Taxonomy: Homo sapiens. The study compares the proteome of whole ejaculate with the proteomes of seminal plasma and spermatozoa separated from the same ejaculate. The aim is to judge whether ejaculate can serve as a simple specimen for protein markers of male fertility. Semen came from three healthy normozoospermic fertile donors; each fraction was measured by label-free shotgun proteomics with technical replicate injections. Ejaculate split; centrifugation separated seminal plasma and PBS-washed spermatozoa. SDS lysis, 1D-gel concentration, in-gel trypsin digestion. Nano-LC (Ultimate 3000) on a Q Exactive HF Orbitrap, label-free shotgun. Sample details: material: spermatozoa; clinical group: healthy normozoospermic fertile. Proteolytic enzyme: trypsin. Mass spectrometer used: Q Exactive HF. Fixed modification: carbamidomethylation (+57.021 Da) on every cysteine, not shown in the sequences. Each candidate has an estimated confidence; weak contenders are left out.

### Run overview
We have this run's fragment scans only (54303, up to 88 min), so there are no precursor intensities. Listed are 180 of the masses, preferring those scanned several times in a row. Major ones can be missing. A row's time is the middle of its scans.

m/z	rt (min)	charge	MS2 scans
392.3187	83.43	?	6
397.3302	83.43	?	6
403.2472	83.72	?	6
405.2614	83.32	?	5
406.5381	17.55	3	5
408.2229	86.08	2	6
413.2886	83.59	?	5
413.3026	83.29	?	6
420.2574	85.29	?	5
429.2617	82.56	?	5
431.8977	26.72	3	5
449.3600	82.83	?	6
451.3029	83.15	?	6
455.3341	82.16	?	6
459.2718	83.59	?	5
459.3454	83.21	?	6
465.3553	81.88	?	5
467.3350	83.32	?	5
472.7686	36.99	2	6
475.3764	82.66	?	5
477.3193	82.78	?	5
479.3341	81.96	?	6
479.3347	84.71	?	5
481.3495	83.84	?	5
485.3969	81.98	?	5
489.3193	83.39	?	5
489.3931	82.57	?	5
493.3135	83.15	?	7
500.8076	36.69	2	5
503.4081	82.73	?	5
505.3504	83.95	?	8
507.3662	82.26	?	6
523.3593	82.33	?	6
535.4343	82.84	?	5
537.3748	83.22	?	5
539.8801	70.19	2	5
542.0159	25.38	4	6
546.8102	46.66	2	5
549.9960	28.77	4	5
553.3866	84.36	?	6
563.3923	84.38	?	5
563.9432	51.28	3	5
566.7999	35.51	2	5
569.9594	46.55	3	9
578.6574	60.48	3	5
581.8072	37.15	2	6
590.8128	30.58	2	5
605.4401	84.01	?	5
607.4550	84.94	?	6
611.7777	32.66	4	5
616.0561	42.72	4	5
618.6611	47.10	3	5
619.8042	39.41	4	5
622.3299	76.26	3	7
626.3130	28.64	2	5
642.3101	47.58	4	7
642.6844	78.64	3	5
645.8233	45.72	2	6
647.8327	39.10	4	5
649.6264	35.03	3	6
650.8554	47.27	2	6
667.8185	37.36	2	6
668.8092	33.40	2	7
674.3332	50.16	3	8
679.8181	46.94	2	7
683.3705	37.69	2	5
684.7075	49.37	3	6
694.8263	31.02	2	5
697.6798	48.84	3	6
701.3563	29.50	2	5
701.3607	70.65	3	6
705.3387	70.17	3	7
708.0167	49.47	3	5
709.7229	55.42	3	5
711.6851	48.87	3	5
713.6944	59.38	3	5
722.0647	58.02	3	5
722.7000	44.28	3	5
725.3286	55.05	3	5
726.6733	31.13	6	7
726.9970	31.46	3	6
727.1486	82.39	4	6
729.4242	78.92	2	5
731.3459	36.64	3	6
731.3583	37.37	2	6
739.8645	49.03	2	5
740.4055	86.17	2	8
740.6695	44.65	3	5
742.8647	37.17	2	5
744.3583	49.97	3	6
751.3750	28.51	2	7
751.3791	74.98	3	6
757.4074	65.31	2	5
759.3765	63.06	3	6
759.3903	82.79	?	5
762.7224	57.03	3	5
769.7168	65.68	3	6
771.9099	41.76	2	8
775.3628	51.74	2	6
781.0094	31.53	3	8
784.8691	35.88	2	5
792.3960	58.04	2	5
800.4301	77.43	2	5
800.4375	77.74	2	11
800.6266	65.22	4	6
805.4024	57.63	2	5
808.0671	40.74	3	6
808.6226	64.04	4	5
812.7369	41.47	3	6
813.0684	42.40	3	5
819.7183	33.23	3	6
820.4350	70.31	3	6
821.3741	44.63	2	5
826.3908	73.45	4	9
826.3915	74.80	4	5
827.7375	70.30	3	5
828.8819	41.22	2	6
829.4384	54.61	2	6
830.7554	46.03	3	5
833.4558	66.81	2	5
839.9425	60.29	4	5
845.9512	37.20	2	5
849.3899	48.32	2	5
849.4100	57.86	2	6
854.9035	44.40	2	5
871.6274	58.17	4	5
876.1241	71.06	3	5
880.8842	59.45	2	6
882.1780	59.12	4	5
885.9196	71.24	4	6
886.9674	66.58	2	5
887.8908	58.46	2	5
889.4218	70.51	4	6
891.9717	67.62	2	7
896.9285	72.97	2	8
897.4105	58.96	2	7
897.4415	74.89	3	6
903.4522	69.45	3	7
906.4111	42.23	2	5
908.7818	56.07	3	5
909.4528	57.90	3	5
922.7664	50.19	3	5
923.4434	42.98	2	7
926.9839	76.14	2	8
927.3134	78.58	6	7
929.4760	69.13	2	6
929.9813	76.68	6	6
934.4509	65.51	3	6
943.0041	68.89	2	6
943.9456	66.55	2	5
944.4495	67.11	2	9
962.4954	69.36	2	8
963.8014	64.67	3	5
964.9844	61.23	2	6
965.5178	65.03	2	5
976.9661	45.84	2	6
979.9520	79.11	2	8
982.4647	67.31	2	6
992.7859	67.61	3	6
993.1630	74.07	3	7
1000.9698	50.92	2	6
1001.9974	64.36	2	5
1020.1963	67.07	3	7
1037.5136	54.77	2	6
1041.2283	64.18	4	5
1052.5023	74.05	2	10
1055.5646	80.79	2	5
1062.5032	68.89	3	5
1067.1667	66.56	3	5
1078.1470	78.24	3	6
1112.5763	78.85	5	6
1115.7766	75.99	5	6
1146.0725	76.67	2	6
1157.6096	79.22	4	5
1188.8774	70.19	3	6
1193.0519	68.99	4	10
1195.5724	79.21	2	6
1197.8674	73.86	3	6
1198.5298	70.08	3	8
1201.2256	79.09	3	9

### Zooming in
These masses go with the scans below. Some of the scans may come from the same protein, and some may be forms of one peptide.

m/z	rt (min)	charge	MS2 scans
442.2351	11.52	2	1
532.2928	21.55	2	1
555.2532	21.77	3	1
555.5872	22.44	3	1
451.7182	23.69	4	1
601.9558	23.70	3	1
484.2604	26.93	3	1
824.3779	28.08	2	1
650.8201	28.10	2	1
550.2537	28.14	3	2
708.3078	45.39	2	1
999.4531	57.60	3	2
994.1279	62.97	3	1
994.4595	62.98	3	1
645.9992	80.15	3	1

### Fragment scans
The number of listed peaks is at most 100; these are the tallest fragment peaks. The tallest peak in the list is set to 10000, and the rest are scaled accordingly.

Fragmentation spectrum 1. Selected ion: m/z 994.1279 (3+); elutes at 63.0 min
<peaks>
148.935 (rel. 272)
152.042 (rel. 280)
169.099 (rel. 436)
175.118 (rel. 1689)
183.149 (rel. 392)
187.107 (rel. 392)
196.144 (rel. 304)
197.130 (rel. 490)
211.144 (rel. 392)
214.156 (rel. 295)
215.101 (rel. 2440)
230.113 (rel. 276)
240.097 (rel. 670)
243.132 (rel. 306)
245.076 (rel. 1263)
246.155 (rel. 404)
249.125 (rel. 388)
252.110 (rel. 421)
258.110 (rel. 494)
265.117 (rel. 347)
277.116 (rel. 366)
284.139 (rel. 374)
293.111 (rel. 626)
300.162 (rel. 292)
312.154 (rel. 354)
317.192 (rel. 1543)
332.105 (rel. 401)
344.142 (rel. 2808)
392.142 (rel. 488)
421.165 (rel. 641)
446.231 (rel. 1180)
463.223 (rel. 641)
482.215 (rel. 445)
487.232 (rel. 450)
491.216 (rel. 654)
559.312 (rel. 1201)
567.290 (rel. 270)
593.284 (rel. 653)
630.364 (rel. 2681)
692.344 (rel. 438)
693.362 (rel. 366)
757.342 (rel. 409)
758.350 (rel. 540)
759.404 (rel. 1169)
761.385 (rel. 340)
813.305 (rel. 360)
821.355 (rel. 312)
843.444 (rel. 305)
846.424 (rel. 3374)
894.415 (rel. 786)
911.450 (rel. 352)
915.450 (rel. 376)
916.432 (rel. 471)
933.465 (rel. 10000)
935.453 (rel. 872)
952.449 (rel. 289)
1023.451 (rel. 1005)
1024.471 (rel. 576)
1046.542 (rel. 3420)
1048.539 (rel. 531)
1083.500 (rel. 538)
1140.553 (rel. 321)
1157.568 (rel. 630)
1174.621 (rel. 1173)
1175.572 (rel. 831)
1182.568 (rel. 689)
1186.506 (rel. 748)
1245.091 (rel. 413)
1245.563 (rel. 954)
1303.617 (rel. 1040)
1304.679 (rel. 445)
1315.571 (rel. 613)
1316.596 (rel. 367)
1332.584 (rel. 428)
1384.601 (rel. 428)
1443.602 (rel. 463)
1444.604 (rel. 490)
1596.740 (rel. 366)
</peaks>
Annotation: y1 at 175.118 | y2 at 246.155 | y3 at 317.192 | y4 at 446.231 | y5 at 559.312 | y6 at 630.364 | y7 at 759.404 | y8 at 846.424 | y9 at 933.465 | y10 at 1046.542 | y11 at 1174.621 | y23 2+ at 1245.091 | b2 at 215.101 | b3 at 344.142 | b4 at 491.216 | b9 at 952.449 | b10 at 1083.500 | b11 at 1182.568 | b13 at 1384.601 | b14 2+ at 757.342 | y3-NH3 at 300.162 | y9-H2O at 915.450 | y9-NH3 at 916.432 | y11-NH3 at 1157.568 | a2 at 187.107 | PL-CO internal at 183.149 | PL internal at 211.144 | EQ-CO internal at 230.113 | EQ-H2O internal at 240.097 | LE internal at 243.132 | DE internal at 245.076 | EF-CO internal at 249.125 | GGH internal at 252.110 | EQ internal at 258.110 | EY-CO internal at 265.117 | EF internal at 277.116 | EY internal at 293.111 | SDE internal at 332.105 | DEF internal at 392.142 | PLGGHM internal at 593.284
Peptide matches: {"VDEFPLGGHMVSDEYEQLSSEALEAAR picked at isotope +1": "probable", "VDEFPLGGHMVSDEYEQ[+0.9840]LSSEALEAAR": "unlikely"}
The extra dalton could be deamidation or an isotope peak.

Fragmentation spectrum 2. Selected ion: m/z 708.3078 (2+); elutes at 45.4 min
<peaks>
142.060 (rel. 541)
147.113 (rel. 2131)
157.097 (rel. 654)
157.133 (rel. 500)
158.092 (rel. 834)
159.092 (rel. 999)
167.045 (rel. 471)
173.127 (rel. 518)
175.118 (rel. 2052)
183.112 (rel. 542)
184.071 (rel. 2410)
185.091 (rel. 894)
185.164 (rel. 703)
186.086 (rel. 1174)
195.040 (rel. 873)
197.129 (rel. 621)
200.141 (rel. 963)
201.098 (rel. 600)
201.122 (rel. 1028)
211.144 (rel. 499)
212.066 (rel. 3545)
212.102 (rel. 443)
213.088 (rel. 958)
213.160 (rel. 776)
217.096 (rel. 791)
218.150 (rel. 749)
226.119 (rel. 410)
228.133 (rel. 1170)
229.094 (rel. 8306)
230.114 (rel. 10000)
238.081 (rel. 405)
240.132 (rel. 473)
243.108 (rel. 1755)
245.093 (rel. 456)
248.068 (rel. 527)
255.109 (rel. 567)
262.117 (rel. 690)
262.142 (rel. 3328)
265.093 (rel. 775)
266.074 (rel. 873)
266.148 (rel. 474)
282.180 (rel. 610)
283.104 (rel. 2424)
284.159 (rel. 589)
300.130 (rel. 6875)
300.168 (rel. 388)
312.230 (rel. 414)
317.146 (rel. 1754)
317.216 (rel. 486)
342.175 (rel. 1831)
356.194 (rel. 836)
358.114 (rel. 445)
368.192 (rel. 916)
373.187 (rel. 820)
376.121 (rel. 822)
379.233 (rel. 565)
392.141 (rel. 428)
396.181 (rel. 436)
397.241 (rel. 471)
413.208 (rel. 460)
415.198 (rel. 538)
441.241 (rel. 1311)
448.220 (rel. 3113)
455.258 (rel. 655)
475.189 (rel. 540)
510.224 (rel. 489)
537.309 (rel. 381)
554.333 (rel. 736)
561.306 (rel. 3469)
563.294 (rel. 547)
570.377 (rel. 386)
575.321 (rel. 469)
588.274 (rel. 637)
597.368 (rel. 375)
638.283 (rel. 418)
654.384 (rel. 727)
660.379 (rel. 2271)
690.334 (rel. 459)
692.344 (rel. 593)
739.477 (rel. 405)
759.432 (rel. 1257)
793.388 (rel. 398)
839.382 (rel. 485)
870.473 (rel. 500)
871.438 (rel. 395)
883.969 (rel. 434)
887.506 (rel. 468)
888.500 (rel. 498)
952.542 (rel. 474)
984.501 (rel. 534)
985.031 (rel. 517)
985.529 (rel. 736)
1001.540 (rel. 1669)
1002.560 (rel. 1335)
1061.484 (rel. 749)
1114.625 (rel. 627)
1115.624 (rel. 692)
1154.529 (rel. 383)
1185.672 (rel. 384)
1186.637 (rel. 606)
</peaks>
Annotation: y1 at 147.113 | y2 at 218.150 | y3 at 317.216 | y5 at 563.294 | y7 at 839.382 | b2 at 262.117 | y2-H2O at 200.141 | y2-NH3 at 201.122 | b2-NH3 at 245.093
Peptide matches: {"FNADEFEDMVAK": "probable"}
Likely interfering peptide: NNALNQVVLWDK (2+, m/z 707.38): b2 at 229.094 | b3 at 300.130 | y3 at 448.220 | y4 at 561.306 | y6 at 759.432 | y8 at 1001.540 | y9 at 1114.625

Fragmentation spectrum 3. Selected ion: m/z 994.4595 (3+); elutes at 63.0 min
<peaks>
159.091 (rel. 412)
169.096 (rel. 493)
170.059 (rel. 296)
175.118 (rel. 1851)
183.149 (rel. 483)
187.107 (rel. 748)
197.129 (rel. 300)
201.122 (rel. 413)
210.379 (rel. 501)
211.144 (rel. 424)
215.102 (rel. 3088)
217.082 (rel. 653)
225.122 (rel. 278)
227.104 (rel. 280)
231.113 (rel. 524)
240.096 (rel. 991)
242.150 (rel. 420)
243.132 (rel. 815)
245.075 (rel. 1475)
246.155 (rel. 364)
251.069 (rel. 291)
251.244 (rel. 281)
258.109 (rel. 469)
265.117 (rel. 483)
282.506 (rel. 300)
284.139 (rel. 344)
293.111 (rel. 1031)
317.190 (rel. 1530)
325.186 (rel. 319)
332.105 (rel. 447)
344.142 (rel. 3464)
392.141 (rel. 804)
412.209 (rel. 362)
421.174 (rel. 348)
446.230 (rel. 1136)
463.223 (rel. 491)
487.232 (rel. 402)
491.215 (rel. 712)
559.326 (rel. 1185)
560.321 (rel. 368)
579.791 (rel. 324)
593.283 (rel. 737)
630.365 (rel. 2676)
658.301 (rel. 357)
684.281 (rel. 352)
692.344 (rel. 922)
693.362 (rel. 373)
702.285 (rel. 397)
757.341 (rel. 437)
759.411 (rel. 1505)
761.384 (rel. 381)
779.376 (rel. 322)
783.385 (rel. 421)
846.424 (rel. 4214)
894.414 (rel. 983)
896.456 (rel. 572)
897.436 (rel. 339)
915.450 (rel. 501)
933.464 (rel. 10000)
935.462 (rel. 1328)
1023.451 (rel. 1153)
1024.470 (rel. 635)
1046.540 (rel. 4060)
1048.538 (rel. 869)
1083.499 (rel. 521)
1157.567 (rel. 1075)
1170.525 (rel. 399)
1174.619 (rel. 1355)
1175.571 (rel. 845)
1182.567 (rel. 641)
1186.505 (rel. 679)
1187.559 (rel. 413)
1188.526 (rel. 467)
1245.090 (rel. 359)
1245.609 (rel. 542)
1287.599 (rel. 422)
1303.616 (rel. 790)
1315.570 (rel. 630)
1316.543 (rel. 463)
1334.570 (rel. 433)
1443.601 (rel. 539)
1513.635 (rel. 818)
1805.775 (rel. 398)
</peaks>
Annotation: y1 at 175.118 | y2 at 246.155 | y3 at 317.190 | y4 at 446.230 | y5 at 559.326 | y6 at 630.365 | y7 at 759.411 | y8 at 846.424 | y9 at 933.464 | y10 at 1046.540 | y11 at 1174.619 | y23 2+ at 1245.090 | b2 at 215.102 | b3 at 344.142 | b4 at 491.215 | b10 at 1083.499 | b11 at 1182.567 | b14 at 1513.635 | b14 2+ at 757.341 | b16 at 1805.775 | y9-H2O at 915.450 | y11-NH3 at 1157.567 | y22-H2O 2+ at 1187.559 | a2 at 187.107 | a4 at 463.223 | PL-CO internal at 183.149 | LS internal at 201.122 | PL internal at 211.144 | SE internal at 217.082 | EQ-H2O internal at 240.096 | QL internal at 242.150 | DE internal at 245.075 | EQ internal at 258.109 | PLGG internal at 325.186 | YEQ internal at 421.174 | PLGGHM internal at 593.283
Peptide matches: {"VDEFPLGGHMVSDEYEQLSSEALEAAR picked at isotope +2": "confident"}

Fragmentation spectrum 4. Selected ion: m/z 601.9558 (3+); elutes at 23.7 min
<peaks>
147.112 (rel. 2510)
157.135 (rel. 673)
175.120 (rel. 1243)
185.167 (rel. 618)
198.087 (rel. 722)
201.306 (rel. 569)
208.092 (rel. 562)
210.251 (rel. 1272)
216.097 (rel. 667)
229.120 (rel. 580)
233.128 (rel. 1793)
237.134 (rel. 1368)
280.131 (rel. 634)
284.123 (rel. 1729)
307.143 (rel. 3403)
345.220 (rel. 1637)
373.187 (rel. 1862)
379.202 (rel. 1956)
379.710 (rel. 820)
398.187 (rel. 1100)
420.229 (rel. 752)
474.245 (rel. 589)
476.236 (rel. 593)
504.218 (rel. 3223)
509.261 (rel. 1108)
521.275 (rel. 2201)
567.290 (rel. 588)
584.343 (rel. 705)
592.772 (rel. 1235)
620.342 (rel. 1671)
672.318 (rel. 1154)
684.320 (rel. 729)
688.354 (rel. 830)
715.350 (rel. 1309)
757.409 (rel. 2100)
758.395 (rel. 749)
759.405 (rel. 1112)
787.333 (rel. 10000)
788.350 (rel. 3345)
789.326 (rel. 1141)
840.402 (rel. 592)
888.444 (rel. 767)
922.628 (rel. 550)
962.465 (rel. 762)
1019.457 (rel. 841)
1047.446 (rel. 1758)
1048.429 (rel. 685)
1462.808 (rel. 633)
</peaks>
Annotation: y1 at 147.112 | y2 at 307.143 | y3 at 420.229 | y4 at 521.275 | y5 at 620.342 | y6 at 757.409 | y6 2+ at 379.202 | y8 2+ at 509.261 | b3 at 373.187 | b4 at 504.218 | b6 at 672.318 | b7 at 787.333 | b9 at 1047.446 | b10 2+ at 592.772 | a9 at 1019.457 | HV internal at 237.134 | PAD internal at 284.123
Peptide matches: {"RSEMPADPYHVTICK": "confident"}

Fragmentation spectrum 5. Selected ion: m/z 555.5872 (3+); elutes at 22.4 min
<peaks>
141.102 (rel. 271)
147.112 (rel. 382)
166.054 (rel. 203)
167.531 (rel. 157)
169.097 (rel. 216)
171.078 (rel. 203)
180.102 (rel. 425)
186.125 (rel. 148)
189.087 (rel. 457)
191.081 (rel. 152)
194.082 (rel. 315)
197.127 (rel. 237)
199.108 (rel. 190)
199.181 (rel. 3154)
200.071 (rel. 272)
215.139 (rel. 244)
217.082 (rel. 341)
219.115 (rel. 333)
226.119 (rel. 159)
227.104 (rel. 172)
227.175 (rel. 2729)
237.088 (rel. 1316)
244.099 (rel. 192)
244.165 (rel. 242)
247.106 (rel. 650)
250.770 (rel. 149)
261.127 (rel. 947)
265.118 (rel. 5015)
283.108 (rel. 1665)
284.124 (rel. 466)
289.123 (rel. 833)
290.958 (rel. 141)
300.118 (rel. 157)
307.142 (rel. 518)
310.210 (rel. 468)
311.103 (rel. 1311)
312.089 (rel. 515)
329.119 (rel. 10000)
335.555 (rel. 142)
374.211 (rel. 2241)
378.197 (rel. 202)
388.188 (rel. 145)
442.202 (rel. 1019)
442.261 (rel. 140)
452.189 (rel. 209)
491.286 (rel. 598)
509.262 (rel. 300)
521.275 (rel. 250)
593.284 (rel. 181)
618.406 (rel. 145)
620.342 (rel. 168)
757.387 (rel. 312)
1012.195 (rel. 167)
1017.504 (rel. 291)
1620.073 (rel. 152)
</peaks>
Annotation: y1 at 147.112 | y2 at 307.142 | y4 at 521.275 | y5 at 620.342 | y8 at 1017.504 | y8 2+ at 509.262 | b2 at 217.082 | y10-H2O 2+ at 593.284 | b3-CH4SO at 300.118 | a2 at 189.087
Peptide matches: {"SEM[+15.9949]PADPYHVTICK picked at isotope +1": "probable"}

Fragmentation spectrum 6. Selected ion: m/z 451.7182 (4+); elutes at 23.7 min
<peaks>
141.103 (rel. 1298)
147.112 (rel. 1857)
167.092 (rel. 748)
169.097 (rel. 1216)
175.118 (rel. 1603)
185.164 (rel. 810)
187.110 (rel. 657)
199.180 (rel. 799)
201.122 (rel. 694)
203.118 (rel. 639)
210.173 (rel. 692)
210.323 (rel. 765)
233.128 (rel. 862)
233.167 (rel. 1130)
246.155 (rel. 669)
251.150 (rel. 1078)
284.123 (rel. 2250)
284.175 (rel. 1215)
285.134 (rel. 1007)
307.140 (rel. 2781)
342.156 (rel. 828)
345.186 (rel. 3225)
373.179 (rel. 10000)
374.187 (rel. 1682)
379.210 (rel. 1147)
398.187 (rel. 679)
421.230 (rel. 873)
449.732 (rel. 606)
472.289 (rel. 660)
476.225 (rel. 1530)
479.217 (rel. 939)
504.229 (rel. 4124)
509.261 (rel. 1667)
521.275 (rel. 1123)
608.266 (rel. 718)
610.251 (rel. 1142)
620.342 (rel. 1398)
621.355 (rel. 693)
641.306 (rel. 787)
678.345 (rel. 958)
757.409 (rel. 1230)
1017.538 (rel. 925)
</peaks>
The same neutral mass as scan 4, in a different charge state and at about the same time. Recurring here: that scan's b4, y1, y2, y4, y5, y6, y6 2+ and y8 2+.
Annotation: y1 at 147.112 | y2 at 307.140 | y4 at 521.275 | y5 at 620.342 | y6 at 757.409 | y6 2+ at 379.210 | y8 at 1017.538 | y8 2+ at 509.261 | b3 at 373.179 | b4 at 504.229 | a3 at 345.186 | a4 at 476.225 | PA-CO internal at 141.103 | PA internal at 169.097 | VT internal at 201.122 | PAD internal at 284.123
Peptide matches: {"RSEMPADPYHVTICK": "confident"}

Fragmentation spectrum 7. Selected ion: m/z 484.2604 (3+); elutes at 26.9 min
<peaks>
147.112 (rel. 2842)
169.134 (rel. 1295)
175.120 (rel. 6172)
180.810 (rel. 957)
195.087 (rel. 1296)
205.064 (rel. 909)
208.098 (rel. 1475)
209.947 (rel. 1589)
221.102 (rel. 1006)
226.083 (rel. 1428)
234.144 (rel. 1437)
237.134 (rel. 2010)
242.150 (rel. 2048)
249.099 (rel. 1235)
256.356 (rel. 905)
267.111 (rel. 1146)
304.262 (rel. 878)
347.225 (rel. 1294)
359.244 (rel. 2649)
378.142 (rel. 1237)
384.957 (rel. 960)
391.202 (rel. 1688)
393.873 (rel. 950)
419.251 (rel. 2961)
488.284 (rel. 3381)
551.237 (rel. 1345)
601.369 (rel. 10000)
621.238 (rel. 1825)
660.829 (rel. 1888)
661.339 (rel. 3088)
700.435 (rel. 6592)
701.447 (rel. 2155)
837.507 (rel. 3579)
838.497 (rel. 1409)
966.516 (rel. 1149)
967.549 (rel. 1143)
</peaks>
Annotation: y1 at 175.120 | y3 at 359.244 | y4 at 488.284 | y5 at 601.369 | y6 at 700.435 | y7 at 837.507 | y7 2+ at 419.251 | b2 at 242.150 | y11-NH3 2+ at 660.829 | HV internal at 237.134 | EH-H2O internal at 249.099 | EH internal at 267.111
Peptide matches: {"LQNEEHVIEALR": "confident"}

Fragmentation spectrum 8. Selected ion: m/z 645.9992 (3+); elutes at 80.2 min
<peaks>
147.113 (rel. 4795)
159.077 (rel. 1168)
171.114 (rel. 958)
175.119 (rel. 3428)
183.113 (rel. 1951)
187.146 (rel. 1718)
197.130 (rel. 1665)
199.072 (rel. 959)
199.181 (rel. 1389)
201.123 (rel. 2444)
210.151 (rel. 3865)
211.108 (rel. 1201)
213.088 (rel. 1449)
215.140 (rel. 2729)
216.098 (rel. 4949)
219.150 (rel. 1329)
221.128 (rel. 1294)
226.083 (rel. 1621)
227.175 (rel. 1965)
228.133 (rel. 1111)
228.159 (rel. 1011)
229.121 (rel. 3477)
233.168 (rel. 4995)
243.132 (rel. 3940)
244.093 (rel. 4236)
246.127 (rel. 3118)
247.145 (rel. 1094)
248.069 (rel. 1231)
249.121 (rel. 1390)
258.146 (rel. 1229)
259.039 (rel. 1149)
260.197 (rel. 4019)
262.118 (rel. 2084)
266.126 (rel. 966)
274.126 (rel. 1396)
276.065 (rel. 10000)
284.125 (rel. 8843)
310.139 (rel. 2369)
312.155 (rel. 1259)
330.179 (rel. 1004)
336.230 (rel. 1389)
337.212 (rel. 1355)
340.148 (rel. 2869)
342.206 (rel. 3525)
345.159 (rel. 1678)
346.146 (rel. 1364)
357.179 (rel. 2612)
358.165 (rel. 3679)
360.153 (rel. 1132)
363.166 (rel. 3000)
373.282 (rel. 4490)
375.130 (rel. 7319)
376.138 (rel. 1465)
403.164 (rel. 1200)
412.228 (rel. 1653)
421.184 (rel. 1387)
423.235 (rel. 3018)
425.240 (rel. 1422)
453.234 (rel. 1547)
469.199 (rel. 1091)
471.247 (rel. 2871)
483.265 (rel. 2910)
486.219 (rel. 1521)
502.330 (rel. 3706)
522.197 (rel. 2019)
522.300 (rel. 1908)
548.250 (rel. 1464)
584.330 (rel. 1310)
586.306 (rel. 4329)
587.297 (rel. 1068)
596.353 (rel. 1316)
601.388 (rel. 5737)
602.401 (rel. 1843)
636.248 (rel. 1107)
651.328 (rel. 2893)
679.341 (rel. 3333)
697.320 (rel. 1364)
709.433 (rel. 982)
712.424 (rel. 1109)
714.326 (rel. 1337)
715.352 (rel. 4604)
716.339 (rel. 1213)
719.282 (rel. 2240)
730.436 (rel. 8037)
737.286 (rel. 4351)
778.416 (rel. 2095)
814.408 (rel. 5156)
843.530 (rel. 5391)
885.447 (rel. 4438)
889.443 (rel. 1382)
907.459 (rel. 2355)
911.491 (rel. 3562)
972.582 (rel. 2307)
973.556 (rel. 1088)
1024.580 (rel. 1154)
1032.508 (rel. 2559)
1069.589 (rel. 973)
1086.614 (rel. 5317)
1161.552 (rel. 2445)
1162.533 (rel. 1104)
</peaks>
Annotation: y1 at 147.113 | y2 at 260.197 | y3 at 373.282 | y3 2+ at 187.146 | y4 at 502.330 | y5 at 601.388 | y6 at 730.436 | y7 at 843.530 | y9 at 1086.614 | b2 at 276.065 | b3 at 375.130 | b4 at 522.197 | b5 at 636.248 | b6 at 737.286 | y6-H2O at 712.424 | y9-NH3 at 1069.589 | b6-H2O at 719.282 | a2 at 248.069 | LEV internal at 342.206 | FNT-H2O internal at 345.159 | LNE internal at 357.179 | FNT internal at 363.166 | ELEV internal at 471.247 | NELE internal at 486.219
Peptide matches: {"DCVFNTLNELEVELLK": "confident"}
Likely interfering peptide: QQPPDLVEFAVEYFTR (3+, m/z 646.99): y1 at 175.119 | y3 at 423.235 | b6 at 679.341 | b7 at 778.416 | y6 at 814.408 | y7 at 885.447 | b8 at 907.459 | y9 at 1161.552

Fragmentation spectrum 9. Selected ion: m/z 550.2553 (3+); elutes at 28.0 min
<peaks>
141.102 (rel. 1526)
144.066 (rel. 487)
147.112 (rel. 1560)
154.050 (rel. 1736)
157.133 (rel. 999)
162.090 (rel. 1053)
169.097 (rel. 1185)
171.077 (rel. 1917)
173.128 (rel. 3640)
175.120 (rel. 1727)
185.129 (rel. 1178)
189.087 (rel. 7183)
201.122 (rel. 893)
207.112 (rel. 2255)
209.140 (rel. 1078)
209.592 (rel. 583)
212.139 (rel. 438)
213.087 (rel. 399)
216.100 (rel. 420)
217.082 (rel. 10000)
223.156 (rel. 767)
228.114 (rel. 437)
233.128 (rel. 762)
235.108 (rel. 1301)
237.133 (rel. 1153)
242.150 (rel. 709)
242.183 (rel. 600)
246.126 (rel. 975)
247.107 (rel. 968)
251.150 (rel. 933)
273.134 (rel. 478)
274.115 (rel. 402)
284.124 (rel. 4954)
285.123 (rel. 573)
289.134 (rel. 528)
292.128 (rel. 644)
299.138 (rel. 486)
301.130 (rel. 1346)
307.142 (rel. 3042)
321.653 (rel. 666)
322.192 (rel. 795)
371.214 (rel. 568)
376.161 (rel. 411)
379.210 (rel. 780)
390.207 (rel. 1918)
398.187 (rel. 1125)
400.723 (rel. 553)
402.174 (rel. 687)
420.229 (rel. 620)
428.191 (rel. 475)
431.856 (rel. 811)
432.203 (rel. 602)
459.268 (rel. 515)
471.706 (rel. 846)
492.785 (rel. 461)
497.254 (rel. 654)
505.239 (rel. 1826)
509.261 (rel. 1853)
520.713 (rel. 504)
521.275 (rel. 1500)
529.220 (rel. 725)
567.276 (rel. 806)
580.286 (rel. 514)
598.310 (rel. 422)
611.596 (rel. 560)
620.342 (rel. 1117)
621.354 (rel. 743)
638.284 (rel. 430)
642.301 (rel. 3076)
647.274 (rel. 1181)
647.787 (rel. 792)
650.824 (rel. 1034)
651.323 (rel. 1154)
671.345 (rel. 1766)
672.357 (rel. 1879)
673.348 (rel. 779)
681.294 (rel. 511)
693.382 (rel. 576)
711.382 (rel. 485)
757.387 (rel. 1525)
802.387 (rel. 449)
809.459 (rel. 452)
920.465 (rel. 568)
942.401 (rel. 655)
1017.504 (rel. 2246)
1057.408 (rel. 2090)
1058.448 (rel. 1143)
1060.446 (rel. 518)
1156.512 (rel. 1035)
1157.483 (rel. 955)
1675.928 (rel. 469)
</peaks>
Annotation: y1 at 147.112 | y2 at 307.142 | y3 at 420.229 | y4 at 521.275 | y5 at 620.342 | y6 2+ at 379.210 | y7 at 920.465 | y8 at 1017.504 | y8 2+ at 509.261 | y11 2+ at 650.824 | b2 at 217.082 | y2-H2O at 289.134 | y11-NH3 2+ at 642.301 | a2 at 189.087 | PAD internal at 284.124 | PYHV internal at 497.254 | PADPYH internal at 681.294 | PYHVTI internal at 711.382 | y11 2+ isotope at 651.323
Peptide matches: {"SEMPADPYHVTICK picked at isotope +1": "confident"}

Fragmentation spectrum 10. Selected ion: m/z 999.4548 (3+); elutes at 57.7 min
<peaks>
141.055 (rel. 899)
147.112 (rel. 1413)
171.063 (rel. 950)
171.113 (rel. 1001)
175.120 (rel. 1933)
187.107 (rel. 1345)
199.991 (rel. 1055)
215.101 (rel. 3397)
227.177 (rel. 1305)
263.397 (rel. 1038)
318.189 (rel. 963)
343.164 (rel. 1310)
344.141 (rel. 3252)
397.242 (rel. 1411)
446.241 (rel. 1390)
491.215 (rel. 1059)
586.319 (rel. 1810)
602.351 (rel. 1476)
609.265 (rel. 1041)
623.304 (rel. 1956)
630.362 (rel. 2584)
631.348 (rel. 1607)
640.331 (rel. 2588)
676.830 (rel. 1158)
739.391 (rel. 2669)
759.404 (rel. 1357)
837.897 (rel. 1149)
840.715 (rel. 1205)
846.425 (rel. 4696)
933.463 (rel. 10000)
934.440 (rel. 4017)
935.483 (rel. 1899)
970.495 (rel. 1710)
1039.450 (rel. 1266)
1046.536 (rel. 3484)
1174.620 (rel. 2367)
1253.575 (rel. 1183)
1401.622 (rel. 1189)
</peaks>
Annotation: y1 at 175.120 | y4 at 446.241 | y6 at 630.362 | y7 at 759.404 | y8 at 846.425 | y9 at 933.463 | y10 at 1046.536 | y11 at 1174.620 | b2 at 215.101 | b3 at 344.141 | b4 at 491.215 | b9-H2O at 934.440 | a2 at 187.107 | LG internal at 171.113
Peptide matches: {"VDEFPLGGHM[+15.9949]VSDEYEQLSSEALEAAR picked at isotope +1": "likely", "VDEFPLGGHM[+15.9949]VSDEYEQ[+0.9840]LSSEALEAAR": "unlikely"}
The extra dalton could be deamidation or an isotope peak.

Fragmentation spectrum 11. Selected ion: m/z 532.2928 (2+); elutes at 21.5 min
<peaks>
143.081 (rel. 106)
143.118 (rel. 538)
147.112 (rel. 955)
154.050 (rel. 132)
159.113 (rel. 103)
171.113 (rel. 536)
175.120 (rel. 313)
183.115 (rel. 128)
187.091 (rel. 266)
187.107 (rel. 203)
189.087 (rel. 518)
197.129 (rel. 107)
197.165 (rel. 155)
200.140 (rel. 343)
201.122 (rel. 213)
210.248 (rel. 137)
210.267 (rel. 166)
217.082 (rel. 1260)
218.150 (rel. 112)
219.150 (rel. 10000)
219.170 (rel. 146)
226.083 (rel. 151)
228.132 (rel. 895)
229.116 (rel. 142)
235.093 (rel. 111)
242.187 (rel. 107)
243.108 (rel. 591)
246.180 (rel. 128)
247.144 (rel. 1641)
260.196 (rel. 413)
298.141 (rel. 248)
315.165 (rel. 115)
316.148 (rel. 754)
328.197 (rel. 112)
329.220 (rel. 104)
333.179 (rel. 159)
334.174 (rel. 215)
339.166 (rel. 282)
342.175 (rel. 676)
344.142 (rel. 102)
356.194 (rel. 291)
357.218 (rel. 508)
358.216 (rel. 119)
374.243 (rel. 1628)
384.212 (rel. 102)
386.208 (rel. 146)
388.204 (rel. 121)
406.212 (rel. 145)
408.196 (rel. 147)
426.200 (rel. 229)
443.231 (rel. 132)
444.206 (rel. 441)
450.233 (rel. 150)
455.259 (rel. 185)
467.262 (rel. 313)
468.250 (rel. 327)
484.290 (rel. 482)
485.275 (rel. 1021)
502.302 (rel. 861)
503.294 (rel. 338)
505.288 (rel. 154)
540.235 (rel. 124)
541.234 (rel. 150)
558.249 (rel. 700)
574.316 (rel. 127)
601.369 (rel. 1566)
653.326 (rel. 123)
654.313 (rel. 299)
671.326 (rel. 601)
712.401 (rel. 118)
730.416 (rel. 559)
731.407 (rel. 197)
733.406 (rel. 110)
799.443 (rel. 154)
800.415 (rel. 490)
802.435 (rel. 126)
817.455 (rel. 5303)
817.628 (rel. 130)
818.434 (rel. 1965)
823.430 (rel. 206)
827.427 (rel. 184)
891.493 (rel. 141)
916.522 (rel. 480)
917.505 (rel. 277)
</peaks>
Annotation: y1 at 147.112 | y2 at 260.196 | y3 at 374.243 | y4 at 502.302 | y5 at 601.369 | y6 at 730.416 | y7 at 817.455 | y8 at 916.522 | b2 at 247.144 | b3 at 334.174 | y2-H2O at 242.187 | y3-NH3 at 357.218 | y4-H2O at 484.290 | y4-NH3 at 485.275 | y6-H2O at 712.401 | y7-H2O at 799.443 | y7-NH3 at 800.415 | a2 at 219.150 | VS-CO internal at 159.113 | VS internal at 187.107 | SE-CO internal at 189.087 | SE internal at 217.082 | QN internal at 243.108 | QNL internal at 356.194
Peptide matches: {"FVSEVQNLK": "confident"}

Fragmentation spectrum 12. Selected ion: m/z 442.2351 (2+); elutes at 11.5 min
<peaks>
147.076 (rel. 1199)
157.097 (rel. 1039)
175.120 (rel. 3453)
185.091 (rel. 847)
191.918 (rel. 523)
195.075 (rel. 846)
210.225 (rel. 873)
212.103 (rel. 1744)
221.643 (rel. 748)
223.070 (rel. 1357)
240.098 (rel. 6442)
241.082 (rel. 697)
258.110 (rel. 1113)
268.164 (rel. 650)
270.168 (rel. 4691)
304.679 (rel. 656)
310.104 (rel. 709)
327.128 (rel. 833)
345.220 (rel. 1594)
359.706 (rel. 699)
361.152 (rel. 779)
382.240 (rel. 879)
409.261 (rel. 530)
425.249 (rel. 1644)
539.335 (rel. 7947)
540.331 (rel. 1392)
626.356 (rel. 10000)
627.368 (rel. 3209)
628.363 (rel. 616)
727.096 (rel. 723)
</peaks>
Annotation: y1 at 175.120 | y3 at 345.220 | y4 2+ at 221.643 | y5 at 539.335 | y5 2+ at 270.168 | y6 at 626.356 | b2 at 258.110 | y4-NH3 at 425.249 | y6-H2O 2+ at 304.679 | b2-H2O at 240.098 | b2-NH3 at 241.082 | b3-H2O at 327.128 | SP-CO internal at 157.097 | SP internal at 185.091
Peptide matches: {"EQSPPGLR": "confident"}

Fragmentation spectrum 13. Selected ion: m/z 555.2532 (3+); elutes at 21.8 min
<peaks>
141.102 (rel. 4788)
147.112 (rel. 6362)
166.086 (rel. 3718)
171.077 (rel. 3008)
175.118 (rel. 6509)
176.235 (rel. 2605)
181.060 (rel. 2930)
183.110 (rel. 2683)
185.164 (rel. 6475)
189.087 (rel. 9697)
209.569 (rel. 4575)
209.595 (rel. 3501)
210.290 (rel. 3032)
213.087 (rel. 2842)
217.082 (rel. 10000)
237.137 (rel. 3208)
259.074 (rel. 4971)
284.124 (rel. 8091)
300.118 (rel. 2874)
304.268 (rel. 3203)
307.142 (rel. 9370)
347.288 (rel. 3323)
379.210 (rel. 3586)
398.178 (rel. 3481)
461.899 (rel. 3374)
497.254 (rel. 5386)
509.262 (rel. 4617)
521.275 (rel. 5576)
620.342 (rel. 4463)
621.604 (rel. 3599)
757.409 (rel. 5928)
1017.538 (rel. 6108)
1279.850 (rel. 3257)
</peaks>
Compared with scan 6, this peptide measures about 140.11 Da lighter. The peaks in common include that scan's y1, y2, y4, y5, y6, y6 2+ and y8 2+.
Annotation: y1 at 147.112 | y2 at 307.142 | y4 at 521.275 | y5 at 620.342 | y6 at 757.409 | y6 2+ at 379.210 | y8 2+ at 509.262 | b2 at 217.082 | b3-CH4SO at 300.118 | a2 at 189.087 | DP internal at 213.087 | PAD internal at 284.124 | PYHV internal at 497.254
Peptide matches: {"SEM[+15.9949]PADPYHVTICK": "confident"}

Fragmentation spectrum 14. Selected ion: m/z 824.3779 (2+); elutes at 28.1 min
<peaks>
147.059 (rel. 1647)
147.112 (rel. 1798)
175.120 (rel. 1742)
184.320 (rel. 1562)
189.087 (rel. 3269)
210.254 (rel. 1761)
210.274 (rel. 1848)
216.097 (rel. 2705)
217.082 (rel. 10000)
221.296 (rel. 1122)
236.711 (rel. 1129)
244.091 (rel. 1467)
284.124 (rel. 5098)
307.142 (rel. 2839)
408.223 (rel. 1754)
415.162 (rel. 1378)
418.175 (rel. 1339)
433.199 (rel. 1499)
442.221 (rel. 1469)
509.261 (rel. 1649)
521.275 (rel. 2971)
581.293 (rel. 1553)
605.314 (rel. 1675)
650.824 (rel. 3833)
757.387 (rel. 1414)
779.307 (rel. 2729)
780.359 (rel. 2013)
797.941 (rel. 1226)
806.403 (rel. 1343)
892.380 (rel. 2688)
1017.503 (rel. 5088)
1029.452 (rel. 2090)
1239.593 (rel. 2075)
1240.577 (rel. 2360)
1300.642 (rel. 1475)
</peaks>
Compared with scan 13, the neutral mass is about 16.00 Da lighter. Shared peaks include that scan's b2, y1, y2, y4 and y8 2+.
Annotation: y1 at 147.112 | y2 at 307.142 | y4 at 521.275 | y8 at 1017.503 | y8 2+ at 509.261 | y11 at 1300.642 | y11 2+ at 650.824 | b2 at 217.082 | a2 at 189.087 | PAD internal at 284.124 | MPAD internal at 415.162
Peptide matches: {"SEMPADPYHVTICK": "probable"}

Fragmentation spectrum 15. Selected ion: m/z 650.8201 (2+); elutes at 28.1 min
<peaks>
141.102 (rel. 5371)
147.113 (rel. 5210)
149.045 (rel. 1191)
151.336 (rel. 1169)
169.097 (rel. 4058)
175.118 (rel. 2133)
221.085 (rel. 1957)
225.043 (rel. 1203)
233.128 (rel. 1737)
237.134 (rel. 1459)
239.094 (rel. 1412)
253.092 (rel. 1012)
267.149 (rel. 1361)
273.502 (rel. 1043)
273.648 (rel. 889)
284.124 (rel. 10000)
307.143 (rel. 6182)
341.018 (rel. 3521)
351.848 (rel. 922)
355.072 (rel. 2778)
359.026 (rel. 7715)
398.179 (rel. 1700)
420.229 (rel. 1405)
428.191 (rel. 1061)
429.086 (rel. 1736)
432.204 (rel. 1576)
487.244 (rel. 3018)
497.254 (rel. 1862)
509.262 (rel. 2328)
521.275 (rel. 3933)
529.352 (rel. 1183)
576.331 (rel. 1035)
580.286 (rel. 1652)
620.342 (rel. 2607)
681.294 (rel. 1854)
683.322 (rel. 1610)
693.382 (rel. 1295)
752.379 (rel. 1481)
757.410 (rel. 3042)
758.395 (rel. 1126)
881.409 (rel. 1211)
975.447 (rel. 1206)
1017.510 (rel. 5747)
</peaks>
Against scan 14, this peptide measures about 347.12 Da lighter. The peaks in common include scan 14's y1, y2, y4, y8 and y8 2+.
Annotation: y1 at 147.113 | y2 at 307.143 | y3 at 420.229 | y4 at 521.275 | y5 at 620.342 | y6 at 757.410 | y8 at 1017.510 | y8 2+ at 509.262 | b2 at 169.097 | b3 at 284.124 | b6 at 681.294 | b8 at 881.409 | b8-H2O 2+ at 432.204 | a2 at 141.102 | HV internal at 237.134 | PYH internal at 398.179
Peptide matches: {"PADPYHVTICK": "confident"}

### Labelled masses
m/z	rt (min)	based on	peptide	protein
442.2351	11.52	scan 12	EQSPPGLR	FAM209B (or a close relative)
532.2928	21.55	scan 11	FVSEVQNLK	FAM209B
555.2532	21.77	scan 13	SEM[+15.9949]PADPYHVTICK	FAM209B
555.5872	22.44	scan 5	SEM[+15.9949]PADPYHVTICK picked at isotope +1	FAM209B
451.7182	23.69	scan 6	RSEMPADPYHVTICK	FAM209B
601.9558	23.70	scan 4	RSEMPADPYHVTICK	FAM209B
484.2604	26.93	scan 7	LQNEEHVIEALR	RPL10L
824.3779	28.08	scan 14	SEMPADPYHVTICK	FAM209B
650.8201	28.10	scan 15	PADPYHVTICK	FAM209B
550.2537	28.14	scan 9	SEMPADPYHVTICK picked at isotope +1	FAM209B
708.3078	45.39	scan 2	FNADEFEDMVAK	RPL10L
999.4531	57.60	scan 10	VDEFPLGGHM[+15.9949]VSDEYEQLSSEALEAAR picked at isotope +1 (uncertain)	RPL10L
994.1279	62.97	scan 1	VDEFPLGGHMVSDEYEQLSSEALEAAR picked at isotope +1	RPL10L
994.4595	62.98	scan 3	VDEFPLGGHMVSDEYEQLSSEALEAAR picked at isotope +2	RPL10L
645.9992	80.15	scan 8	DCVFNTLNELEVELLK	FAM209B

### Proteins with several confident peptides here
- Scans 1, 2, 3, 7 and 10: 3 peptides of Ribosomal protein uL16-like (RPL10L, Q96L21). These scans cover residues 43-69, 142-153 and 176-187 of its 214 residues.
- Scans 4, 5, 6, 8, 9, 11, 12, 13, 14 and 15: 6 peptides of Protein FAM209B (FAM209B, Q5JX69). These scans cover residues 84-91, 110-134 and 149-163 of its 171 residues. 1 of the peptides could also come from a close relative.